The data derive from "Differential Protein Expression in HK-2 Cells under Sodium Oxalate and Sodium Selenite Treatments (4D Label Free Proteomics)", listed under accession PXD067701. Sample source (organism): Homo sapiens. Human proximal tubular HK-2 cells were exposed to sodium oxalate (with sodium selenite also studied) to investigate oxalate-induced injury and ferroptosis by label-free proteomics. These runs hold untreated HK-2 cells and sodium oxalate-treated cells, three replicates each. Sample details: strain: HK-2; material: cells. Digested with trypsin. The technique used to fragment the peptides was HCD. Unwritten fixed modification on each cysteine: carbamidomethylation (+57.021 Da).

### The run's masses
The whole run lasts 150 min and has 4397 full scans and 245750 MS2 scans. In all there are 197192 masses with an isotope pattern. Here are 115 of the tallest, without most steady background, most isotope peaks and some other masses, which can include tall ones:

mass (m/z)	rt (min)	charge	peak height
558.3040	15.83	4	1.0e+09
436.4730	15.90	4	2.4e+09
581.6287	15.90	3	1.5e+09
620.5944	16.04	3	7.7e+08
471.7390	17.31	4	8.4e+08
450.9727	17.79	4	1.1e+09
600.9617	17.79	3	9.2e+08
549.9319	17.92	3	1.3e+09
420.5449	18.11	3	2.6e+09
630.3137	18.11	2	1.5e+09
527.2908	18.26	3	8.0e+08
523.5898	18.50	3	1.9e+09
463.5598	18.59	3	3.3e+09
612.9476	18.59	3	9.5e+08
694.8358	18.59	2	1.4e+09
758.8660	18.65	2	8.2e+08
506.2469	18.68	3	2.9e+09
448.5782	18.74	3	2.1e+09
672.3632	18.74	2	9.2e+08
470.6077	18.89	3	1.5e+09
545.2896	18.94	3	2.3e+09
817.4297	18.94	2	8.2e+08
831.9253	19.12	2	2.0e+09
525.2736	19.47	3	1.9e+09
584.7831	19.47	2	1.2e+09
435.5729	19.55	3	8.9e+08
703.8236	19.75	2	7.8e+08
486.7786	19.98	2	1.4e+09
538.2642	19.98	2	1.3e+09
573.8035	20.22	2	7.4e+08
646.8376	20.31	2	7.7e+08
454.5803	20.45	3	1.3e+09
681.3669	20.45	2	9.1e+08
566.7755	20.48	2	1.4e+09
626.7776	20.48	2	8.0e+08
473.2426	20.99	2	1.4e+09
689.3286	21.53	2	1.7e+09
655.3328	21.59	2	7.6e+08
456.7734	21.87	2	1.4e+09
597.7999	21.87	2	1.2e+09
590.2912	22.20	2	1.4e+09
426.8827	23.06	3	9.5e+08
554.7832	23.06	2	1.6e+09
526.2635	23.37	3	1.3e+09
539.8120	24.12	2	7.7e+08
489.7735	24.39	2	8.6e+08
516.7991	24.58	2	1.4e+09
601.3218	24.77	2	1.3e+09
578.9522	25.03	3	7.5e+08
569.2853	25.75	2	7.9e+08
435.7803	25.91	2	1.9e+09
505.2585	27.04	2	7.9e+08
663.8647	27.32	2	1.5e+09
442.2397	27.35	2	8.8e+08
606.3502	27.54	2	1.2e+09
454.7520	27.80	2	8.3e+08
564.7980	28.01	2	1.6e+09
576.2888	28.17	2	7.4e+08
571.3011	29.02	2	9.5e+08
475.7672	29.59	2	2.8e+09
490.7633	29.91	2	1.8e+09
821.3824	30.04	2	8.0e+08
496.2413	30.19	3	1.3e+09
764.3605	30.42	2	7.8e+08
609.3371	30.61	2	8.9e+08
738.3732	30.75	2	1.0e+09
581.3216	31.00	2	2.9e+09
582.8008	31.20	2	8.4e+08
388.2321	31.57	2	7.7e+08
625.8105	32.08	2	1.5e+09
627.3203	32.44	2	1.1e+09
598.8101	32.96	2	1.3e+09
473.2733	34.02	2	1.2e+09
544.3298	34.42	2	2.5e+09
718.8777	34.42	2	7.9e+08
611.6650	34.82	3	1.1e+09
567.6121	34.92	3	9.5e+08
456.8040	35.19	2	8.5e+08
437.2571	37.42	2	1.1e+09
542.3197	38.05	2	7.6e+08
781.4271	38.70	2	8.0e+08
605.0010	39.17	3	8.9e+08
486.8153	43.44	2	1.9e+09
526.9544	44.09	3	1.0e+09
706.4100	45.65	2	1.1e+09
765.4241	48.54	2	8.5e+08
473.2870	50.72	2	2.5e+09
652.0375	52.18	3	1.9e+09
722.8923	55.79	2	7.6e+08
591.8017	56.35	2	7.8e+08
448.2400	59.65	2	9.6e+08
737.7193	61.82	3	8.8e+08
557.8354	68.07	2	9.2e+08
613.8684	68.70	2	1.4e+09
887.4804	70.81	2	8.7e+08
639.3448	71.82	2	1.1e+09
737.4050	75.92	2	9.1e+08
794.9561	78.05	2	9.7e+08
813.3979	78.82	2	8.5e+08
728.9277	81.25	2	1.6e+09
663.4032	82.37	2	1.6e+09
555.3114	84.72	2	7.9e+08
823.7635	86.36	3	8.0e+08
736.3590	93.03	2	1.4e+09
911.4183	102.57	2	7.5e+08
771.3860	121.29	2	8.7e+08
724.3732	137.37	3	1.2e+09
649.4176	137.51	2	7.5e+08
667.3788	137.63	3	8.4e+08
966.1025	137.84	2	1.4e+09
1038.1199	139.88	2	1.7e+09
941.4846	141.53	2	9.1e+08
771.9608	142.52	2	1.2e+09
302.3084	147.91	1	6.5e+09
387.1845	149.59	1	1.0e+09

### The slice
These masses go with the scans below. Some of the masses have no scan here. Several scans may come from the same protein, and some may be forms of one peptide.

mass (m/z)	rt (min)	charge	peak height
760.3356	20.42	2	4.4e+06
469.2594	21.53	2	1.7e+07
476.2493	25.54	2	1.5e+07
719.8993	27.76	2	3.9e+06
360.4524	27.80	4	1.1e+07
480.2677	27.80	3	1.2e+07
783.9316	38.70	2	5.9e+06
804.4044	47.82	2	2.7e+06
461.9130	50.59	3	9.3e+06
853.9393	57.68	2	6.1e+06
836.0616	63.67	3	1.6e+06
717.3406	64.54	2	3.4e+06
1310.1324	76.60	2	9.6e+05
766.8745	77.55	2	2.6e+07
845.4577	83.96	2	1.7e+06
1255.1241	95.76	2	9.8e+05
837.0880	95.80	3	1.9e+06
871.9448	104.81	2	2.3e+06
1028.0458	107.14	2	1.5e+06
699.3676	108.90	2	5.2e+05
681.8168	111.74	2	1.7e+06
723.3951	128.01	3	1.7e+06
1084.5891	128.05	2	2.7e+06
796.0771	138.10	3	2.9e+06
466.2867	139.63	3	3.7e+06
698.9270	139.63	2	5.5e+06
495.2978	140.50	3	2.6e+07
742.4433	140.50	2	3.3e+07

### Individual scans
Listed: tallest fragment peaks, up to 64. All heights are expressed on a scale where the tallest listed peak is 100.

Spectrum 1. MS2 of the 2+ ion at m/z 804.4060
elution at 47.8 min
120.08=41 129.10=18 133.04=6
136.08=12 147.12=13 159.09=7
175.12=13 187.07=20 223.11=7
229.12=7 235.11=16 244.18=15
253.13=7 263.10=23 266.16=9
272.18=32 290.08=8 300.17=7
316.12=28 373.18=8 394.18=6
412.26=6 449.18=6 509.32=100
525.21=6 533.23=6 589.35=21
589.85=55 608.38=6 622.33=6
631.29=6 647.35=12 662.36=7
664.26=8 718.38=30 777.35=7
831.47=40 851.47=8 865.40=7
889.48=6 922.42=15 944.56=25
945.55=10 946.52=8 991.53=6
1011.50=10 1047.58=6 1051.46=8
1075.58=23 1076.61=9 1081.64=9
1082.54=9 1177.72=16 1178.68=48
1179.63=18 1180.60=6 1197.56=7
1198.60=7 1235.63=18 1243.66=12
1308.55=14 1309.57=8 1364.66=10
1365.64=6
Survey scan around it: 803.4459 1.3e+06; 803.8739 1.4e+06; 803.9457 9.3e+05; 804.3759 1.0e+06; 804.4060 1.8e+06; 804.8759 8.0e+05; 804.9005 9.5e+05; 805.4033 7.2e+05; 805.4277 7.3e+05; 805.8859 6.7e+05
Fragment ions:
147.12  y1
647.35  y6
718.38  y7
831.47  y8
944.56  y9
1075.58  y10
1235.63  y11
1364.66  y12
373.18  b4
664.26  b6
777.35  b7
129.10  y1-H2O
133.04  Imm-C(cam)
Peptide: SGVECMIIANDATVK
Match confidence: 0.90
Source protein: Methylcrotonoyl-CoA carboxylase beta chain, mitochondrial (MCCC2, Q9HCC0)

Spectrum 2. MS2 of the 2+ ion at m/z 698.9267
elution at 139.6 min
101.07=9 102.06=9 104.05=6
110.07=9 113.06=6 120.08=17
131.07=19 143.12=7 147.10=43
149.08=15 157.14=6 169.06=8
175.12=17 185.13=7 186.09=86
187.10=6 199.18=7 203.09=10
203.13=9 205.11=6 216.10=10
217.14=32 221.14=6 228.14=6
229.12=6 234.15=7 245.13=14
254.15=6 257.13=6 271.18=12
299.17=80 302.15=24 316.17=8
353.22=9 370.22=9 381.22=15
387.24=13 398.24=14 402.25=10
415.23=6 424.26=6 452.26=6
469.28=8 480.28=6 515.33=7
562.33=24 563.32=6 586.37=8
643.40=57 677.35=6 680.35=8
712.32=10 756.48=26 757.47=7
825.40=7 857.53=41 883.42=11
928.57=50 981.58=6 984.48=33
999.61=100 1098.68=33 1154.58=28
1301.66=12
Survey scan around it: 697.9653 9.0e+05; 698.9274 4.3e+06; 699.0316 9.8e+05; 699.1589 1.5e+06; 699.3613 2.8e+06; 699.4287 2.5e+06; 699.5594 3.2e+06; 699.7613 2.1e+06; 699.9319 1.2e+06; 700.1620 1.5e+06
Fragment ions:
175.12  y1
402.25  y3
515.33  y4
586.37  y5
643.40  y6
756.48  y7
857.53  y8
928.57  y9
999.61  y10
1098.68  y11
186.09  b2
299.17  b3
398.24  b4
469.28  b5
370.22  y7-NH3++
981.58  y10-H2O
169.06  b2-NH3
381.22  b4-NH3
452.26  b5-NH3
271.18  a3
228.14  internal NL
Peptide: ANLVAATLGAILNR
Match confidence: 0.99
Source protein: Hexokinase-1 (HK1, P19367)

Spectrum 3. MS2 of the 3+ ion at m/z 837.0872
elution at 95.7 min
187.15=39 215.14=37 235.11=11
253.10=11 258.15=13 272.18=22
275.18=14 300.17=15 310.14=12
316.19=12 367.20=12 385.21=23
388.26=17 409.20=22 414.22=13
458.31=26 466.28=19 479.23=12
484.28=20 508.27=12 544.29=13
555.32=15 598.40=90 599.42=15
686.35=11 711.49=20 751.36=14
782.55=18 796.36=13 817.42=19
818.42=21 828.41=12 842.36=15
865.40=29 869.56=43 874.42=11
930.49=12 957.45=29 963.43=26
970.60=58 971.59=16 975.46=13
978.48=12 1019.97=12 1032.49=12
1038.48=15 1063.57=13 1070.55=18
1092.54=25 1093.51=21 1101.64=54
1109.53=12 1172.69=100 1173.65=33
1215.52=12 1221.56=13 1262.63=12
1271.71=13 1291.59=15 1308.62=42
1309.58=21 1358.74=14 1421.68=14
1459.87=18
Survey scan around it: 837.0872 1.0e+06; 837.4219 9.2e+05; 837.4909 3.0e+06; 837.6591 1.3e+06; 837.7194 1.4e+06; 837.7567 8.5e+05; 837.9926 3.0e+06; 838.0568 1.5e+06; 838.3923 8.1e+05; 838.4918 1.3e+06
Fragment ions:
409.20  y3
508.27  y4
751.36  y6
865.40  y7
978.48  y8
1092.54  y9
1221.56  y10
1308.62  y11
1421.68  y12
818.42  y14++
874.42  b9
975.46  b10
310.14  y5-H2O++
1291.59  y11-NH3
957.45  b10-H2O
1070.55  b11-H2O
258.15  internal SLG
Peptide: VANCSLGTATIISENLNNEVMMK
Match confidence: 0.99
Source protein: Rab11 family-interacting protein 1 (RAB11FIP1, Q6WKZ4)
Probably co-isolated: TITSVAMTSALPIIQK/2 at m/z 837.49, with b2 215.14, y2 275.18, b3 316.19, y3 388.26, y5 598.40, y8 869.56, y9 970.60, y10 1101.64, y11 1172.69

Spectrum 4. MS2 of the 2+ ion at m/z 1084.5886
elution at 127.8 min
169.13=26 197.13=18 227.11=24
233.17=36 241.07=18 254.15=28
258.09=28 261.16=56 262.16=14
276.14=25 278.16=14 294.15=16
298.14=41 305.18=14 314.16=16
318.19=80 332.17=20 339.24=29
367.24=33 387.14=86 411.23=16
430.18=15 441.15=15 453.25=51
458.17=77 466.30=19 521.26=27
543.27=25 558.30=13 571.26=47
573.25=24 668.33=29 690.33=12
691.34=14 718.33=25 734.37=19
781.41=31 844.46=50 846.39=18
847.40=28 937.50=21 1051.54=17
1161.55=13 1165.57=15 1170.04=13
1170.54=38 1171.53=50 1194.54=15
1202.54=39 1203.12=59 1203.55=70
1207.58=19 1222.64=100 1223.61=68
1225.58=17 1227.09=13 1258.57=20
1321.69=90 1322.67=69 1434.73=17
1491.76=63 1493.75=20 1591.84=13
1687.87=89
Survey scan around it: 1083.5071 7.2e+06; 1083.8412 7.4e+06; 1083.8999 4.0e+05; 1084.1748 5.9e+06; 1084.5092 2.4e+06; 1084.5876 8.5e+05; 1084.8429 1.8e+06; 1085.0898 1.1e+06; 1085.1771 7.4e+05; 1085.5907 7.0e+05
Fragment ions:
305.18  y3
521.26  y5
668.33  y6
781.41  y7
937.50  y9
1051.54  y10
1165.57  y11
1321.69  y13
1434.73  y14
1491.76  y15
1687.87  y17
844.46  y17++
261.16  b2
318.19  b3
233.17  a2
466.30  internal PVGIV
Peptide: IFGYPVGIVGNNGVLFSESAK
Match confidence: 0.99
Source protein: Methylcrotonoyl-CoA carboxylase beta chain, mitochondrial (MCCC2, Q9HCC0)

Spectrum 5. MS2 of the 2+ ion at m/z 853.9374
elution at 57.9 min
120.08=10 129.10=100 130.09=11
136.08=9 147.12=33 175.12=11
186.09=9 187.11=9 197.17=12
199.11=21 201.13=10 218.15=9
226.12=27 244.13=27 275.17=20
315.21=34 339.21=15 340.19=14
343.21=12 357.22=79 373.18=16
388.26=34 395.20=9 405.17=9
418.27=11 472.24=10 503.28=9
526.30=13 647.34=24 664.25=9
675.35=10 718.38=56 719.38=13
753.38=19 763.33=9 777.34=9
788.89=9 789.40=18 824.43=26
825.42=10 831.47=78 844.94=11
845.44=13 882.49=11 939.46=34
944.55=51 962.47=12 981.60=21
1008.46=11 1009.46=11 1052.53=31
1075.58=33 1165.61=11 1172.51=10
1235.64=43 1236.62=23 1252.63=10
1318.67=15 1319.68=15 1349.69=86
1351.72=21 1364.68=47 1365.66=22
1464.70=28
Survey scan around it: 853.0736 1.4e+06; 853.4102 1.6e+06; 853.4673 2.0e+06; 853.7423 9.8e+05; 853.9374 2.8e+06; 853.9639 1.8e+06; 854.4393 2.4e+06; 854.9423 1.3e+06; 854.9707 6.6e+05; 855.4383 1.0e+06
Relative to scan 1, the neutral mass is about 99.06 Da heavier. The peaks in common include that scan's y1, y6, y7, y8, y9, y10, y11 and y12. Moved by the same mass: scan 1's b6 to 763.33 (b7 here).
Fragment ions:
147.12  y1
418.27  y4
647.34  y6
718.38  y7
831.47  y8
944.55  y9
1075.58  y10
1235.64  y11
1364.68  y12
187.11  b2
244.13  b3
343.21  b4
763.33  b7
129.10  y1-H2O
130.09  y1-NH3
226.12  b3-H2O
315.21  a4
844.94  prec-H2O++
405.17  internal CMI
845.44  prec-H2O++ isotope
Peptide: VSGVECMIIANDATVK
Match confidence: 0.99
Source protein: Methylcrotonoyl-CoA carboxylase beta chain, mitochondrial (MCCC2, Q9HCC0)

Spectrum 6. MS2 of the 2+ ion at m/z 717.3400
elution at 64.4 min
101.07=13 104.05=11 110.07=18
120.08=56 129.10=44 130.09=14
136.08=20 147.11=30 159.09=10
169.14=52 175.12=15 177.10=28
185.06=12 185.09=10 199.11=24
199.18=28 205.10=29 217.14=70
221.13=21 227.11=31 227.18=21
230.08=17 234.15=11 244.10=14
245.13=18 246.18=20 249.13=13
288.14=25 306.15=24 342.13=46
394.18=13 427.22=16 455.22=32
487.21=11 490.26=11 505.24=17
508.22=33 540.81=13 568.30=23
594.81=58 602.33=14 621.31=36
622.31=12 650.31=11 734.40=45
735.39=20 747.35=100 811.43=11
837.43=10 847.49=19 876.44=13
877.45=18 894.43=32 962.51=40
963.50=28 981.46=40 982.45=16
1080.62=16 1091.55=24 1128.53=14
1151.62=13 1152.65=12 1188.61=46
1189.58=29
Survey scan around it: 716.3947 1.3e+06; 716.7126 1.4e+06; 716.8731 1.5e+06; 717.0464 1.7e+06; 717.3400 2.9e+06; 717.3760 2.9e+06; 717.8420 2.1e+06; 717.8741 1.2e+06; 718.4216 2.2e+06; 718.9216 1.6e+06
Fragment ions:
147.11  y1
234.15  y2
490.26  y4
650.31  y5
747.35  y6
894.43  y7
981.46  y8
1128.53  y9
205.10  b2
306.15  b3
129.10  y1-H2O
130.09  y1-NH3
288.14  b3-H2O
177.10  a2
101.07  Imm-Q
120.08  Imm-F
Peptide: GFTFSFPCQQSK
Match confidence: 0.99
Source protein: Hexokinase-1 (HK1, P19367)

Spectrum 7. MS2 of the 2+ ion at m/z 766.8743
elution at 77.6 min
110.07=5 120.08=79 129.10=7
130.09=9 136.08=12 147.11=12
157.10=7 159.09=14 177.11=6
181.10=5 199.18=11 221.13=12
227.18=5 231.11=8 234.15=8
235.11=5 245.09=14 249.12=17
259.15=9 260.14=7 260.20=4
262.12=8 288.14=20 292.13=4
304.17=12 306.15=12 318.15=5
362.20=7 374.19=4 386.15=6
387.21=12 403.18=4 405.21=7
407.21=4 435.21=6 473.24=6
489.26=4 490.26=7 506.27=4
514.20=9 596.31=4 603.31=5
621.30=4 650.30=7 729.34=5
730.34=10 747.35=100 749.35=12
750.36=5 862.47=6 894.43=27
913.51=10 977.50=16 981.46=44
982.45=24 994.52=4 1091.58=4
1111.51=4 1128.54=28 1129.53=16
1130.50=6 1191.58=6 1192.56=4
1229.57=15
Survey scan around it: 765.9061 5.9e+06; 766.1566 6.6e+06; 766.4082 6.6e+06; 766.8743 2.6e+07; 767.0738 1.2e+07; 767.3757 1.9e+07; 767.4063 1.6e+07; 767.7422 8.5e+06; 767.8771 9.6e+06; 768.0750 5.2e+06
Relative to scan 6, the neutral mass is about 99.07 Da heavier. Recurring here: that scan's y1, y2, y4, y5, y6, y7, y8 and y9. Shifted by that mass: that scan's b2 to 304.17 (b3 here), b3 to 405.21 (b4 here).
Fragment ions:
147.11  y1
234.15  y2
362.20  y3
490.26  y4
650.30  y5
747.35  y6
894.43  y7
981.46  y8
1128.54  y9
1229.57  y10
157.10  b2
304.17  b3
405.21  b4
130.09  y1-NH3
473.24  y4-NH3
729.34  y6-H2O
730.34  y6-NH3
1111.51  y9-NH3
387.21  b4-H2O
621.30  b6-H2O
129.10  a2
221.13  internal FT-CO
231.11  internal FT-H2O
235.11  internal FS
249.12  internal FT
288.14  internal GFT-H2O
306.15  internal GFT
386.15  internal PCQ
120.08  Imm-F
Peptide: VGFTFSFPCQQSK
Match confidence: 0.99
Source protein: Hexokinase-1 (HK1, P19367)

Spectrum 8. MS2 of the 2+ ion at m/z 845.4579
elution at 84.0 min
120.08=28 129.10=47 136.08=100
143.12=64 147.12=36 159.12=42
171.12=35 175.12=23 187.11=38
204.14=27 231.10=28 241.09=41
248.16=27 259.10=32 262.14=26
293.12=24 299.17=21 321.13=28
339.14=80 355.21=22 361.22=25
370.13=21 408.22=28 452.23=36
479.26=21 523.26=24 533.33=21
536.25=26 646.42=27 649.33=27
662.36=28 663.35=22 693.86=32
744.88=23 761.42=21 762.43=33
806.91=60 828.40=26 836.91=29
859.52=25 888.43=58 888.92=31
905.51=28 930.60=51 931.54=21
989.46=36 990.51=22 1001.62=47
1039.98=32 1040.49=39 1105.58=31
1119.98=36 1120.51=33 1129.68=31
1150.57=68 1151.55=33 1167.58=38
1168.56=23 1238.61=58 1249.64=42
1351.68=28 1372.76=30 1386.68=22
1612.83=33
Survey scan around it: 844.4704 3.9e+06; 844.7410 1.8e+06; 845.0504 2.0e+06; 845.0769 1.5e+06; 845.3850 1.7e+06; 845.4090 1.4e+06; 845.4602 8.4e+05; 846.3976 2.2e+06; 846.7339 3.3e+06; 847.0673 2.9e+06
Fragment ions:
147.12  y1
248.16  y2
533.33  y5
646.42  y6
1001.62  y10
1129.68  y11
1372.76  y14
187.11  b2
129.10  y1-H2O
159.12  a2
Peptide: SVMGGEQAANVLATITK
Match confidence: 0.90
Source protein: Methylcrotonoyl-CoA carboxylase beta chain, mitochondrial (MCCC2, Q9HCC0)

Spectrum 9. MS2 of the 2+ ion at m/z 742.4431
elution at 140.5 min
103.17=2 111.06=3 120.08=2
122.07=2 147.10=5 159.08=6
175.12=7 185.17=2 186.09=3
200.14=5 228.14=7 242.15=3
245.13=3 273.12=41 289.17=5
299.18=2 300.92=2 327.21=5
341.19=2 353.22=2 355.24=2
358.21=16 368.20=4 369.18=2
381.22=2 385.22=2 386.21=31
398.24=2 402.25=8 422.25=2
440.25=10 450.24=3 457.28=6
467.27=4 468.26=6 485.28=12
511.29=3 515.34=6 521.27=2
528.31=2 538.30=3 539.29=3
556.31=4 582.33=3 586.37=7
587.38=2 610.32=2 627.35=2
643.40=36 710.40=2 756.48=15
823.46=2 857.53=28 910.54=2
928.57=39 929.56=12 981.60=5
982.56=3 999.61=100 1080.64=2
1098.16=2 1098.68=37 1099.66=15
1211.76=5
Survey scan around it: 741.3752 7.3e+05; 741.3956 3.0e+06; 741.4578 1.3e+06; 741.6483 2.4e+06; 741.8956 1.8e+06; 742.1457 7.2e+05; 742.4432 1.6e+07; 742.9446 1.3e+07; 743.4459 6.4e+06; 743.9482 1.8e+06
Relative to scan 2, this peptide measures about 87.03 Da heavier. Shared peaks include that scan's y4, y5, y6, y7, y8, y9, y10 and y11. Shifted by that mass: scan 2's b2 to 273.12 (b3 here), b3 to 386.21 (b4 here), b4 to 485.28 (b5 here), b5 to 556.31 (b6 here).
Fragment ions:
175.12  y1
289.17  y2
402.25  y3
515.34  y4
586.37  y5
643.40  y6
756.48  y7
857.53  y8
928.57  y9
999.61  y10
1098.68  y11
1211.76  y12
159.08  b2
273.12  b3
386.21  b4
485.28  b5
556.31  b6
627.35  b7
385.22  y3-NH3
981.60  y10-H2O
368.20  b4-H2O
369.18  b4-NH3
467.27  b5-H2O
468.26  b5-NH3
538.30  b6-H2O
539.29  b6-NH3
610.32  b7-NH3
245.13  a3
358.21  a4
186.09  internal AN
200.14  internal NL-CO
228.14  internal NL
242.15  internal VAA
299.18  internal ANL
355.24  internal LVAA
398.24  internal ANLV
Peptide: SANLVAATLGAILNR
Match confidence: 0.99
Source protein: Hexokinase-1 (HK1, P19367)

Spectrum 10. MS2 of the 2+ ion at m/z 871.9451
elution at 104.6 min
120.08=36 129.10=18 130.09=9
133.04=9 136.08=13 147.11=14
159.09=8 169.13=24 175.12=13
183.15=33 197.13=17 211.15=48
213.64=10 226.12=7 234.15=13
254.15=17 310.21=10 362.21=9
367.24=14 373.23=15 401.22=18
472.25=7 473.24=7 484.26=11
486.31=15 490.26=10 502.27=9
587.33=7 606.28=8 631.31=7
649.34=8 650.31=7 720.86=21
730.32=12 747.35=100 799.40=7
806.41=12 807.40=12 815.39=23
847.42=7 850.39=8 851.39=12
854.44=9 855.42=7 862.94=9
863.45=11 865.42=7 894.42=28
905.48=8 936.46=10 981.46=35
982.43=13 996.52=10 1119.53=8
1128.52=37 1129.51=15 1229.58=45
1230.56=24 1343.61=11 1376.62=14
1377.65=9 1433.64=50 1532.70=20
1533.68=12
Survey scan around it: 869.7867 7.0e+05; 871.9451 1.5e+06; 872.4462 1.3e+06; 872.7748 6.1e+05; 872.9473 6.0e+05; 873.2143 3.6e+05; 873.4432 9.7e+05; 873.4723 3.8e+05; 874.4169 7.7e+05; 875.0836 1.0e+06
Against scan 7, the neutral mass is about 210.14 Da heavier. Recurring here: that scan's y2, y3, y4, y6, y7, y8, y9 and y10. Moved by the same mass: that scan's b2 to 367.24 (b4 here).
Fragment ions:
147.11  y1
234.15  y2
362.21  y3
490.26  y4
747.35  y6
894.42  y7
981.46  y8
1128.52  y9
1229.58  y10
1376.62  y11
1433.64  y12
1532.70  y13
815.39  y14++
211.15  b2
310.21  b3
367.24  b4
996.52  b9
129.10  y1-H2O
130.09  y1-NH3
472.25  y4-H2O
473.24  y4-NH3
730.32  y6-NH3
606.28  y10-H2O++
183.15  a2
862.94  prec-H2O++
169.13  internal PV-CO
197.13  internal PV
254.15  internal PVG
401.22  internal PVGF
502.27  internal PVGFT
649.34  internal PVGFTF
120.08  Imm-F
133.04  Imm-C(cam)
Peptide: LPVGFTFSFPCQQSK
Match confidence: 0.99
Source protein: Hexokinase-1 (HK1, P19367)

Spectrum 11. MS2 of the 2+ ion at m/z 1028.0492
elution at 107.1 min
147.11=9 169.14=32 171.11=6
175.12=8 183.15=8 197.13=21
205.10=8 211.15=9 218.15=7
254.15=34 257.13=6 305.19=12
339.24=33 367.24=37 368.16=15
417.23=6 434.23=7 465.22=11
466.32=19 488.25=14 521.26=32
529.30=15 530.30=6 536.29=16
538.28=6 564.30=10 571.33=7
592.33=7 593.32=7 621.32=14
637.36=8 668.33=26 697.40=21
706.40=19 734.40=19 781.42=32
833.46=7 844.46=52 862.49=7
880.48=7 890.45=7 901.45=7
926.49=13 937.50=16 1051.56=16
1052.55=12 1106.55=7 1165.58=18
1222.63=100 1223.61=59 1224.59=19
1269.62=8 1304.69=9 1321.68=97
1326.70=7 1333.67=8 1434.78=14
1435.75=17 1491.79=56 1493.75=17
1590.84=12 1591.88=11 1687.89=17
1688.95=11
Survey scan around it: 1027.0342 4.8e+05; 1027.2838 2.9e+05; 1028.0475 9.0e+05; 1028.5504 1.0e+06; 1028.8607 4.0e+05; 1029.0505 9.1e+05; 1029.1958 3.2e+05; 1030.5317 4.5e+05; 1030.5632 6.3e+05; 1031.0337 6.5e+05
Compared with scan 4, the neutral mass is about 113.08 Da lighter. The peaks in common include scan 4's y7, y9, y10, y11, y13, y15, y17 and y17++.
Fragment ions:
147.11  y1
218.15  y2
305.19  y3
434.23  y4
521.26  y5
668.33  y6
781.42  y7
880.48  y8
937.50  y9
1051.56  y10
1165.58  y11
1222.63  y12
1321.68  y13
1434.78  y14
1491.79  y15
1590.84  y16
1687.89  y17
844.46  y17++
205.10  b2
368.16  b3
465.22  b4
621.32  b6
734.40  b7
833.46  b8
706.40  a7
169.14  internal PV-CO
171.11  internal GI
197.13  internal PV
254.15  internal PVG
367.24  internal PVGI
Peptide: FGYPVGIVGNNGVLFSESAK
Match confidence: 0.99
Source protein: Methylcrotonoyl-CoA carboxylase beta chain, mitochondrial (MCCC2, Q9HCC0)

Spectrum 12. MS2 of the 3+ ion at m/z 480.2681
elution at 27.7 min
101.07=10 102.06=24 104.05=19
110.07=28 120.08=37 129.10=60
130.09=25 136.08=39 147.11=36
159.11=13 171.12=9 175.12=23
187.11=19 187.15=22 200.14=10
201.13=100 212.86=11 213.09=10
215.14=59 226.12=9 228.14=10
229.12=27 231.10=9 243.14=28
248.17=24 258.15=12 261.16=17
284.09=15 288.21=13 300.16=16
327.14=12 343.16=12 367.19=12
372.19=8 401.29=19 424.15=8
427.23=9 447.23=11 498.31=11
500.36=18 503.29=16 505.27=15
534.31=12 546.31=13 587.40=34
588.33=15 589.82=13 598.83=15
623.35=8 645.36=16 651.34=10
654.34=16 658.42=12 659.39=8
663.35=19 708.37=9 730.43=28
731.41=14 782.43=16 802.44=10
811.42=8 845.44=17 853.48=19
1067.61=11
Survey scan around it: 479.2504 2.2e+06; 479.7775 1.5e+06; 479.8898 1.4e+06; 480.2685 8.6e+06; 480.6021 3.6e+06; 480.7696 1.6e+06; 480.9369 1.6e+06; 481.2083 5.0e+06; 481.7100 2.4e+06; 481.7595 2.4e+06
Fragment ions:
147.11  y1
248.17  y2
498.31  y4
645.36  y5
782.43  y6
853.48  y7
427.23  y7++
1067.61  y9
534.31  y9++
598.83  y10++
663.35  y11++
243.14  b2
129.10  y1-H2O
130.09  y1-NH3
589.82  y10-H2O++
654.34  y11-H2O++
215.14  a2
102.06  Imm-E
110.07  Imm-H
120.08  Imm-F
Peptide: IEETLAHFHLTK
Match confidence: 0.99
Source protein: Hexokinase-1 (HK1, P19367)

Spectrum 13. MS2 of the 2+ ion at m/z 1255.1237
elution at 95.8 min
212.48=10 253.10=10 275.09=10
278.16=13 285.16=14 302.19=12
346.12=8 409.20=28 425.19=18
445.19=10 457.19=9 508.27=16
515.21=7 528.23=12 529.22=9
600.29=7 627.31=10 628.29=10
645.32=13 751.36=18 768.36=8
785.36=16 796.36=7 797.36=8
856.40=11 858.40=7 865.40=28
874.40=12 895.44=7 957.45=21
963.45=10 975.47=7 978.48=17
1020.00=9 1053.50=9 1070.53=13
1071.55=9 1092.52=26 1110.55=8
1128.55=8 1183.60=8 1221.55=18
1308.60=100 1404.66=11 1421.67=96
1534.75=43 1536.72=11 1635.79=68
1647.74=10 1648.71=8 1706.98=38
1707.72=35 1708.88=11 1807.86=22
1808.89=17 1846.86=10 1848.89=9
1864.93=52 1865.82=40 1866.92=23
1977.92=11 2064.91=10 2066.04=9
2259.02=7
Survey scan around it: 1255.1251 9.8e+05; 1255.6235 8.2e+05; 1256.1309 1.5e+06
The same neutral mass as scan 3, in a different charge state and at about the same time. Recurring here: scan 3's y4, y6, y7, y8, y9, y10, y11 and y12.
Fragment ions:
278.16  y2
409.20  y3
508.27  y4
751.36  y6
865.40  y7
978.48  y8
1092.52  y9
1221.55  y10
1308.60  y11
1421.67  y12
1534.75  y13
1635.79  y14
1807.86  y16
1864.93  y17
285.16  b3
445.19  b4
874.40  b9
975.47  b10
1404.66  y12-NH3
895.44  y16-H2O++
627.31  b6-H2O
628.29  b6-NH3
785.36  b8-H2O
856.40  b9-H2O
957.45  b10-H2O
1070.53  b11-H2O
1183.60  b12-H2O
346.12  internal ANC
Peptide: VANCSLGTATIISENLNNEVMMK
Match confidence: 0.99
Source protein: Rab11 family-interacting protein 1 (RAB11FIP1, Q6WKZ4)

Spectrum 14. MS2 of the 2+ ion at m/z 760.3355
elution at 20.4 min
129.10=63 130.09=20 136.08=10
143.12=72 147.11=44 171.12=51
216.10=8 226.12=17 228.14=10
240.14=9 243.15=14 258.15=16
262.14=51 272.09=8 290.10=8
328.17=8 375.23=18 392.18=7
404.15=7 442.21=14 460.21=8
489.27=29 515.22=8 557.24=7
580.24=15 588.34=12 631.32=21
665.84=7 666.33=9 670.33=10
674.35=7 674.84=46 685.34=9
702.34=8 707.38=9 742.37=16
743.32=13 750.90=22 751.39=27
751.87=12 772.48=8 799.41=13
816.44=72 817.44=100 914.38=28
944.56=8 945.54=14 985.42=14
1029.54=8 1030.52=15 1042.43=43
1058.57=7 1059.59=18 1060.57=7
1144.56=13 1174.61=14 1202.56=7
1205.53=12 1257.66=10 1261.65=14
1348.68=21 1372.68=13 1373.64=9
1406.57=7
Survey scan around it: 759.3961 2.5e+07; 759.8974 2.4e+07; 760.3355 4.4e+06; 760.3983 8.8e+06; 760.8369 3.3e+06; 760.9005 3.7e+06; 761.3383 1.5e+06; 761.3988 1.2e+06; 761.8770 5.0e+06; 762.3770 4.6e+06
Fragment ions:
392.18  y3
580.24  y5
914.38  y8
985.42  y9
1042.43  y10
1406.57  y14
171.12  b2
228.14  b3
143.12  a2
136.08  Imm-Y
Peptide: IGGSYGAGNYGMCGR
Match confidence: 0.95
Source protein: Methylcrotonoyl-CoA carboxylase beta chain, mitochondrial (MCCC2, Q9HCC0)

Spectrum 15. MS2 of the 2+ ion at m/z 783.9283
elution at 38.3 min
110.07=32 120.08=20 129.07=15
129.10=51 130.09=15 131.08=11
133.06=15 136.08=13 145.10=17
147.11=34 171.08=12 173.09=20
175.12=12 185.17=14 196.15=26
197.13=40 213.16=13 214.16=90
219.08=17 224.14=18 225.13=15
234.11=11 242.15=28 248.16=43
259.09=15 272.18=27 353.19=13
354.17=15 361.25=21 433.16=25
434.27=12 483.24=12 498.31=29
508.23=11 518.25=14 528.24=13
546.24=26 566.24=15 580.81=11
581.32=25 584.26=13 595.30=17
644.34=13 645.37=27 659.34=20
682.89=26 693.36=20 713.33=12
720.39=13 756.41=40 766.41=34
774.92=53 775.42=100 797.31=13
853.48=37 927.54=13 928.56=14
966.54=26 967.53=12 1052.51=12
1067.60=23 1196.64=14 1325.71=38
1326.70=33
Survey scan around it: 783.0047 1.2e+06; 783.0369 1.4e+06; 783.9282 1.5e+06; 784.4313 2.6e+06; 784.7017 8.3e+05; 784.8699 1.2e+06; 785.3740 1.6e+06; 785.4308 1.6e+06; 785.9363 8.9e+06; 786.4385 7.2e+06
Compared with scan 12, the neutral mass is about 128.06 Da heavier. Recurring here: that scan's y1, y2, y4, y5, y7 and y9.
Fragment ions:
147.11  y1
248.16  y2
361.25  y3
498.31  y4
645.37  y5
853.48  y7
966.54  y8
1067.60  y9
1196.64  y10
1325.71  y11
242.15  b2
129.10  y1-H2O
130.09  y1-NH3
224.14  b2-H2O
225.13  b2-NH3
353.19  b3-H2O
354.17  b3-NH3
584.26  b5-NH3
1052.51  b9-NH3
595.30  b10-NH3++
214.16  a2
774.92  prec-H2O++
775.42  prec-NH3++
259.09  internal EE
110.07  Imm-H
120.08  Imm-F
Peptide: QIEETLAHFHLTK
Match confidence: 0.99
Source protein: Hexokinase-1 (HK1, P19367)

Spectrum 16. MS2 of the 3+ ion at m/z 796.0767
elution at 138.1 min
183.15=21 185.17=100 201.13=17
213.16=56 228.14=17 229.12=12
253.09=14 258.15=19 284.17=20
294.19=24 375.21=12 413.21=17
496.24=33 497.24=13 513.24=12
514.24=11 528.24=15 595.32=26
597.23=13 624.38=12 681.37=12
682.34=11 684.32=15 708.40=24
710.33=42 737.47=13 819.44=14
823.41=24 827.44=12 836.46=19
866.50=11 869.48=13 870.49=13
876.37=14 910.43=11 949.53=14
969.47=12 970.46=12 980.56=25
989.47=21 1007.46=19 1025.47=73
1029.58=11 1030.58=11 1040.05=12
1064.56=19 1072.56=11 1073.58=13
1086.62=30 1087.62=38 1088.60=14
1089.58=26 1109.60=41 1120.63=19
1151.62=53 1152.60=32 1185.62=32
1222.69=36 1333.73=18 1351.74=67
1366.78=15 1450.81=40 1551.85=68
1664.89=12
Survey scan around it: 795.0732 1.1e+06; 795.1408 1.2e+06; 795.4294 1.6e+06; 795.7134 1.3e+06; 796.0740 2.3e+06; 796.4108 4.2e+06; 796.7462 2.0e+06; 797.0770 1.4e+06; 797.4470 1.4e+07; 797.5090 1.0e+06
Fragment ions:
294.19  y2
496.24  y4
595.32  y5
708.40  y6
836.46  y7
949.53  y8
1064.56  y9
1151.62  y10
681.37  y12++
597.23  b6
823.41  b8
910.43  b9
1025.47  b10
513.24  b10++
819.44  y7-NH3
1007.46  b10-H2O
710.33  b14-H2O++
413.21  internal LSDP
Peptide: ASDHEGLLSDPLSDLQLVSDFK
Match confidence: 0.99
Source protein: Rab11 family-interacting protein 1 (RAB11FIP1, Q6WKZ4)

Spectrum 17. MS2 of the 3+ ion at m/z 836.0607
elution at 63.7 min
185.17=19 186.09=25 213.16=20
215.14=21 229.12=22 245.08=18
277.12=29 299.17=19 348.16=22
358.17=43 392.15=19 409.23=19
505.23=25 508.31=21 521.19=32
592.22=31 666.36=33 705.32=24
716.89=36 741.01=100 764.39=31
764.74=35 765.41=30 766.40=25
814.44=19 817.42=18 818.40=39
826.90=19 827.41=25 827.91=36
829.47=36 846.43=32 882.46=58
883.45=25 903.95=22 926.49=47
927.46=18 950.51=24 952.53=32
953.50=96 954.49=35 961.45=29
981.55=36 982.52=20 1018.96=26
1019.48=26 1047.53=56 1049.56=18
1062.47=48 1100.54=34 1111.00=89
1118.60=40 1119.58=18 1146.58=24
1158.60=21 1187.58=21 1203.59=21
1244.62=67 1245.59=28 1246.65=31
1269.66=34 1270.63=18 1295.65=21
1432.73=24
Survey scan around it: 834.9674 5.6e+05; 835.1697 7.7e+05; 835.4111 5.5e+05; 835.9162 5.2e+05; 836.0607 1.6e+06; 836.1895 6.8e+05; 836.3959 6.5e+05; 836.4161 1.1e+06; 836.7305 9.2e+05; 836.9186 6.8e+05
Fragment ions:
409.23  y3
882.46  y7
1118.60  y9
1246.65  y10
1432.73  y12
766.40  y13++
846.43  y14++
903.95  y15++
961.45  y16++
1018.96  y17++
1062.47  y18++
1111.00  y19++
741.01  y19+++
Peptide: GVEPSDDDCVSVQHVCTIVSFR
Match confidence: 0.99
Source protein: Hexokinase-1 (HK1, P19367)

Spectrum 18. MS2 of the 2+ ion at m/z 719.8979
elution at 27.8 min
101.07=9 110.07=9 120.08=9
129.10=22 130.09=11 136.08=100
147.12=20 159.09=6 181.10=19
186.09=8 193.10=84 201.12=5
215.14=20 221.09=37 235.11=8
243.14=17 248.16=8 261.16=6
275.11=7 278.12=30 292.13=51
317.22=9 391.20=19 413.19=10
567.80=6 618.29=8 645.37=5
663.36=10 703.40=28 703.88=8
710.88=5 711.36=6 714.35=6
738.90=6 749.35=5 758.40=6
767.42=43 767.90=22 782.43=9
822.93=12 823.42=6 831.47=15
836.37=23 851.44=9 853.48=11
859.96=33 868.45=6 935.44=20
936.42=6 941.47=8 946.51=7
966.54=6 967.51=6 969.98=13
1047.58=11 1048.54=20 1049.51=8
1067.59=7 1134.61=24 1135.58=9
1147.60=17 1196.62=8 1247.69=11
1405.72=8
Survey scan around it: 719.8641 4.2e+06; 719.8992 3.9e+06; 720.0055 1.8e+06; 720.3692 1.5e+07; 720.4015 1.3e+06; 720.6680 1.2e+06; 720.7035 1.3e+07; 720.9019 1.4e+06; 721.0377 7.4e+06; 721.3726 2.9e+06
Same neutral mass as scan 12, in a different charge state and at about the same time. Recurring here: that scan's y1, y2, y5, y6 and y7.
Fragment ions:
147.12  y1
248.16  y2
645.37  y5
782.43  y6
853.48  y7
966.54  y8
1067.59  y9
1196.62  y10
941.47  b8
130.09  y1-NH3
215.14  a2
710.88  prec-H2O++
711.36  prec-NH3++
110.07  Imm-H
120.08  Imm-F
Peptide: IEETLAHFHLTK
Match confidence: 0.90
Source protein: Hexokinase-1 (HK1, P19367)

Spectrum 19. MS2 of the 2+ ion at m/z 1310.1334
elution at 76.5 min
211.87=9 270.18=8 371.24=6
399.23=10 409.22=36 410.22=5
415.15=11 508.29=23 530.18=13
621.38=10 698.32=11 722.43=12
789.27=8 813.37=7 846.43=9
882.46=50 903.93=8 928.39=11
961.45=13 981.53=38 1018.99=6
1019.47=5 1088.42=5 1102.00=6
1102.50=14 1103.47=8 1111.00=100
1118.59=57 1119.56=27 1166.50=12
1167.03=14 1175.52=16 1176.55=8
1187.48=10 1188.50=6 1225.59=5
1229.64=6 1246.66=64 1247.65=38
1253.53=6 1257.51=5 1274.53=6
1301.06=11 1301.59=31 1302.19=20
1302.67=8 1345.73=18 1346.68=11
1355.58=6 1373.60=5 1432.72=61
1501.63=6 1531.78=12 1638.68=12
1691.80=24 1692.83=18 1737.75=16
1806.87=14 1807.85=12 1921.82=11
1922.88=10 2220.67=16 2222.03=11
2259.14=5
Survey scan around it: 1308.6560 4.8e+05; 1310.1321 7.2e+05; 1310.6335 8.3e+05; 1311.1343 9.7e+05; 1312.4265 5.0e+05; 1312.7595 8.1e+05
Relative to scan 17, the neutral mass is about 113.09 Da heavier. Shared peaks include scan 17's y7, y9, y10, y12, y14++, y15++, y16++ and y19++.
Fragment ions:
409.22  y3
508.29  y4
621.38  y5
722.43  y6
882.46  y7
981.53  y8
1118.59  y9
1246.66  y10
1345.73  y11
1432.72  y12
1531.78  y13
846.43  y14++
1806.87  y15
903.93  y15++
961.45  y16++
1111.00  y19++
1175.52  y20++
270.18  b3
399.23  b4
813.37  b8
928.39  b9
1088.42  b10
1187.48  b11
1274.53  b12
1373.60  b13
1501.63  b14
1638.68  b15
1737.75  b16
1102.00  y19-H2O++
1102.50  y19-NH3++
1167.03  y20-NH3++
1355.58  b13-H2O
1301.59  prec-NH3++
Peptide: LGVEPSDDDCVSVQHVCTIVSFR
Match confidence: 0.99
Source protein: Hexokinase-1 (HK1, P19367)

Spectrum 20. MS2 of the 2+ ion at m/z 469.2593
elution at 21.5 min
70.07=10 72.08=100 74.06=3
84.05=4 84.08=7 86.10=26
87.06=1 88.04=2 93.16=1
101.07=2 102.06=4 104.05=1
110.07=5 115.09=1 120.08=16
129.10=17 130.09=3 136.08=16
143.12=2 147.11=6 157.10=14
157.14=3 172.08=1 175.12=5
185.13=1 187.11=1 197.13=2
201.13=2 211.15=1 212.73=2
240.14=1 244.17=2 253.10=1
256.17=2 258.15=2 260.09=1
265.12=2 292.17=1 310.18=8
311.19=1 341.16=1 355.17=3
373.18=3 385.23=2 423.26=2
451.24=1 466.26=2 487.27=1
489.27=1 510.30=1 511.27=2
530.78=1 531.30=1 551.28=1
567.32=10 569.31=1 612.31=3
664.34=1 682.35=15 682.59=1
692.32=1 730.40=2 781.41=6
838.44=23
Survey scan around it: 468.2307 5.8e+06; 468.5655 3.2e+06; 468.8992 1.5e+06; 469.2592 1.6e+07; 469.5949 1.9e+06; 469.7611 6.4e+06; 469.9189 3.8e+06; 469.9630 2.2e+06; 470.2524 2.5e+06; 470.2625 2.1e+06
Fragment ions:
147.11  y1
310.18  y2
423.26  y3
510.30  y4
567.32  y5
682.35  y6
781.41  y7
838.44  y8
157.10  b2
256.17  b3
130.09  y1-NH3
292.17  y2-H2O
664.34  y6-H2O
129.10  a2
201.13  internal SL
240.14  internal GSL-H2O
258.15  internal GSL
260.09  internal DGS
373.18  internal DGSL
72.08  Imm-V
84.08  Imm-K-NH3
86.10  Imm-L/I
88.04  Imm-D
136.08  Imm-Y
Peptide: VGVDGSLYK
Match confidence: 0.99
Source protein: Hexokinase-1 (HK1, P19367)

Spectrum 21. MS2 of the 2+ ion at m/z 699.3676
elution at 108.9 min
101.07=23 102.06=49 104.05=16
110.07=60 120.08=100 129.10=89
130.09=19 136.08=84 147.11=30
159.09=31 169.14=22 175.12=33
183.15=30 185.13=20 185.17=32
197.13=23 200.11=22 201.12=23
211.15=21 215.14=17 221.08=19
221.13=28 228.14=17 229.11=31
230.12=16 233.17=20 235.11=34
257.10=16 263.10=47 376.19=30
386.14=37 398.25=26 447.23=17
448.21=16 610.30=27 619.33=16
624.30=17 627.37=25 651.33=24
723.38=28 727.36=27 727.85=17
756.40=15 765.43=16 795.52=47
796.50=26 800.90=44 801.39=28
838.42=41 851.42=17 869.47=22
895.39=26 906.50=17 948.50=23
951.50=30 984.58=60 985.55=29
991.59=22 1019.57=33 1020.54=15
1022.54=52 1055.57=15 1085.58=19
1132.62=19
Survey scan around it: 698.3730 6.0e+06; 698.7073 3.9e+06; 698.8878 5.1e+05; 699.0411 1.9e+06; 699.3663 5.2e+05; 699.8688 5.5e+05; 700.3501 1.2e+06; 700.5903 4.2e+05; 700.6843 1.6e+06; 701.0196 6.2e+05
Fragment ions:
175.12  y1
610.30  y6
723.38  y7
838.42  y8
951.50  y9
1022.54  y10
263.10  b2
376.19  b3
447.23  b4
235.11  a2
228.14  internal LGG
120.08  Imm-F
Peptide: DFIALDLGGSSFR
Match confidence: 0.99
Source protein: Hexokinase-1 (HK1, P19367)

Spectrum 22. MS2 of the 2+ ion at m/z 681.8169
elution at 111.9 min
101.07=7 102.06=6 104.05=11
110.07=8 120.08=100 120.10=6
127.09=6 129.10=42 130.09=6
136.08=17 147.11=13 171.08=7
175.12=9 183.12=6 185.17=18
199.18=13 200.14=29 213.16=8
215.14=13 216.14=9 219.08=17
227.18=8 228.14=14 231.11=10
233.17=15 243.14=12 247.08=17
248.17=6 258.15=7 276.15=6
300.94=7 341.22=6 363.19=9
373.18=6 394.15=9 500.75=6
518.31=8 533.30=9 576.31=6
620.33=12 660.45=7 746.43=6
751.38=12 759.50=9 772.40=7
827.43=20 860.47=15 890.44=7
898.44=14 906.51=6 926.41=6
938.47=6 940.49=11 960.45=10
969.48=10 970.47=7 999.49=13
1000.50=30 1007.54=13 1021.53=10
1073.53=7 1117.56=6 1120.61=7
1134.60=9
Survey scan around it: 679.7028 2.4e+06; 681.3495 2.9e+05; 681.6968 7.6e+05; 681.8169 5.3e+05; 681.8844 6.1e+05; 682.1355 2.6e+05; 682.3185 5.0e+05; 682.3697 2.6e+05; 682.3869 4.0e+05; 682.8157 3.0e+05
Fragment ions:
147.11  y1
248.17  y2
363.19  y3
620.33  y6
751.38  y7
898.44  y8
969.48  y9
247.08  b2
394.15  b3
129.10  y1-H2O
130.09  y1-NH3
219.08  a2
258.15  internal GSL
104.05  Imm-M
120.08  Imm-F
Peptide: DMFAFMGSLDTK
Match confidence: 0.99
Source protein: BRISC and BRCA1-A complex member 1 (BABAM1, Q9NWV8)

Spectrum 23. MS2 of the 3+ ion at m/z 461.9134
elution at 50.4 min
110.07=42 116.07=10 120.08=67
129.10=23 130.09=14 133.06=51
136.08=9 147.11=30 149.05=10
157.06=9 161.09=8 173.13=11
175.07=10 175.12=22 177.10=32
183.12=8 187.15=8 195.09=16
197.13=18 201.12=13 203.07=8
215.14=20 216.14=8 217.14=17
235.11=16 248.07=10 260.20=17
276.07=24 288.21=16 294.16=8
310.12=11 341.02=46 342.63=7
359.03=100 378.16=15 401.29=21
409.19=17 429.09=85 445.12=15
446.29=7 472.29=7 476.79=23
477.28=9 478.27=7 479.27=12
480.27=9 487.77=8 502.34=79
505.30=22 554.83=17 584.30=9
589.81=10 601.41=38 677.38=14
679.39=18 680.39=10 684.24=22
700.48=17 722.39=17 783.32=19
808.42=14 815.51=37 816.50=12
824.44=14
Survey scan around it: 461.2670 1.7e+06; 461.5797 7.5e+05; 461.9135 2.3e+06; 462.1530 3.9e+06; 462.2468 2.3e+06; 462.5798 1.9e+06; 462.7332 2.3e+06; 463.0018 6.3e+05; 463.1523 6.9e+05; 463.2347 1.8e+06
Fragment ions:
175.12  y1
288.21  y2
401.29  y3
502.34  y4
601.41  y5
700.48  y6
815.51  y7
476.79  y8++
505.30  y9++
554.83  y10++
276.07  b2
684.24  b6
342.63  b6++
783.32  b7
248.07  a2
294.16  internal VGH
310.12  internal GHD
110.07  Imm-H
Peptide: DCVGHDVVTLLR
Match confidence: 0.99
Source protein: Hexokinase-1 (HK1, P19367)

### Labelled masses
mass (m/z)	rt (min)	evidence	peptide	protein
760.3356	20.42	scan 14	IGGSYGAGNYGMCGR	MCCC2
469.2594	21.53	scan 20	VGVDGSLYK	HK1
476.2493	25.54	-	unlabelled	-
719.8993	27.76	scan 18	IEETLAHFHLTK	HK1
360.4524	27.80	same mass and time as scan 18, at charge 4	IEETLAHFHLTK	HK1
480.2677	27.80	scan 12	IEETLAHFHLTK	HK1
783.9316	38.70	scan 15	QIEETLAHFHLTK	HK1
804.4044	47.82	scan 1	SGVECMIIANDATVK	MCCC2
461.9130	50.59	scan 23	DCVGHDVVTLLR	HK1
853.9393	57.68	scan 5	VSGVECMIIANDATVK	MCCC2
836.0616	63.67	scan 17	GVEPSDDDCVSVQHVCTIVSFR	HK1
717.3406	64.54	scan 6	GFTFSFPCQQSK	HK1
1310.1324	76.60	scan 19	LGVEPSDDDCVSVQHVCTIVSFR	HK1
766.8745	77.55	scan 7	VGFTFSFPCQQSK	HK1
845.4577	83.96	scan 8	SVMGGEQAANVLATITK	MCCC2
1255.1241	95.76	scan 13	VANCSLGTATIISENLNNEVMMK	RAB11FIP1
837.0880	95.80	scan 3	VANCSLGTATIISENLNNEVMMK	RAB11FIP1
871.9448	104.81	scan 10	LPVGFTFSFPCQQSK	HK1
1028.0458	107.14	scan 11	FGYPVGIVGNNGVLFSESAK	MCCC2
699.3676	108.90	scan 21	DFIALDLGGSSFR	HK1
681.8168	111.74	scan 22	DMFAFMGSLDTK	BABAM1
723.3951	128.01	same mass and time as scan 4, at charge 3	IFGYPVGIVGNNGVLFSESAK	MCCC2
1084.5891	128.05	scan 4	IFGYPVGIVGNNGVLFSESAK	MCCC2
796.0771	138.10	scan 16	ASDHEGLLSDPLSDLQLVSDFK	RAB11FIP1
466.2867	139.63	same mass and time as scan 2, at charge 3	ANLVAATLGAILNR	HK1
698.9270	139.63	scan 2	ANLVAATLGAILNR	HK1
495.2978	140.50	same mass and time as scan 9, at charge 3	SANLVAATLGAILNR	HK1
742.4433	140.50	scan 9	SANLVAATLGAILNR	HK1

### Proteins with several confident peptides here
- Scans 1, 4, 5, 8, 11 and 14: 6 peptides of Methylcrotonoyl-CoA carboxylase beta chain, mitochondrial (MCCC2, Q9HCC0). These scans cover residues 126-141, 362-382, 441-455 and 471-487 of its 563 residues.
- Scans 2, 6, 7, 9, 10, 12, 15, 17, 18, 19, 20, 21 and 23: 12 peptides of Hexokinase-1 (HK1, P19367). These scans cover residues 79-91, 148-162, 359-396, 410-418, 469-481 and 627-638 of its 917 residues.
- Scans 3, 13 and 16: 2 peptides of Rab11 family-interacting protein 1 (RAB11FIP1, Q6WKZ4). These scans cover residues 927-948 and 1189-1211 of its 1283 residues.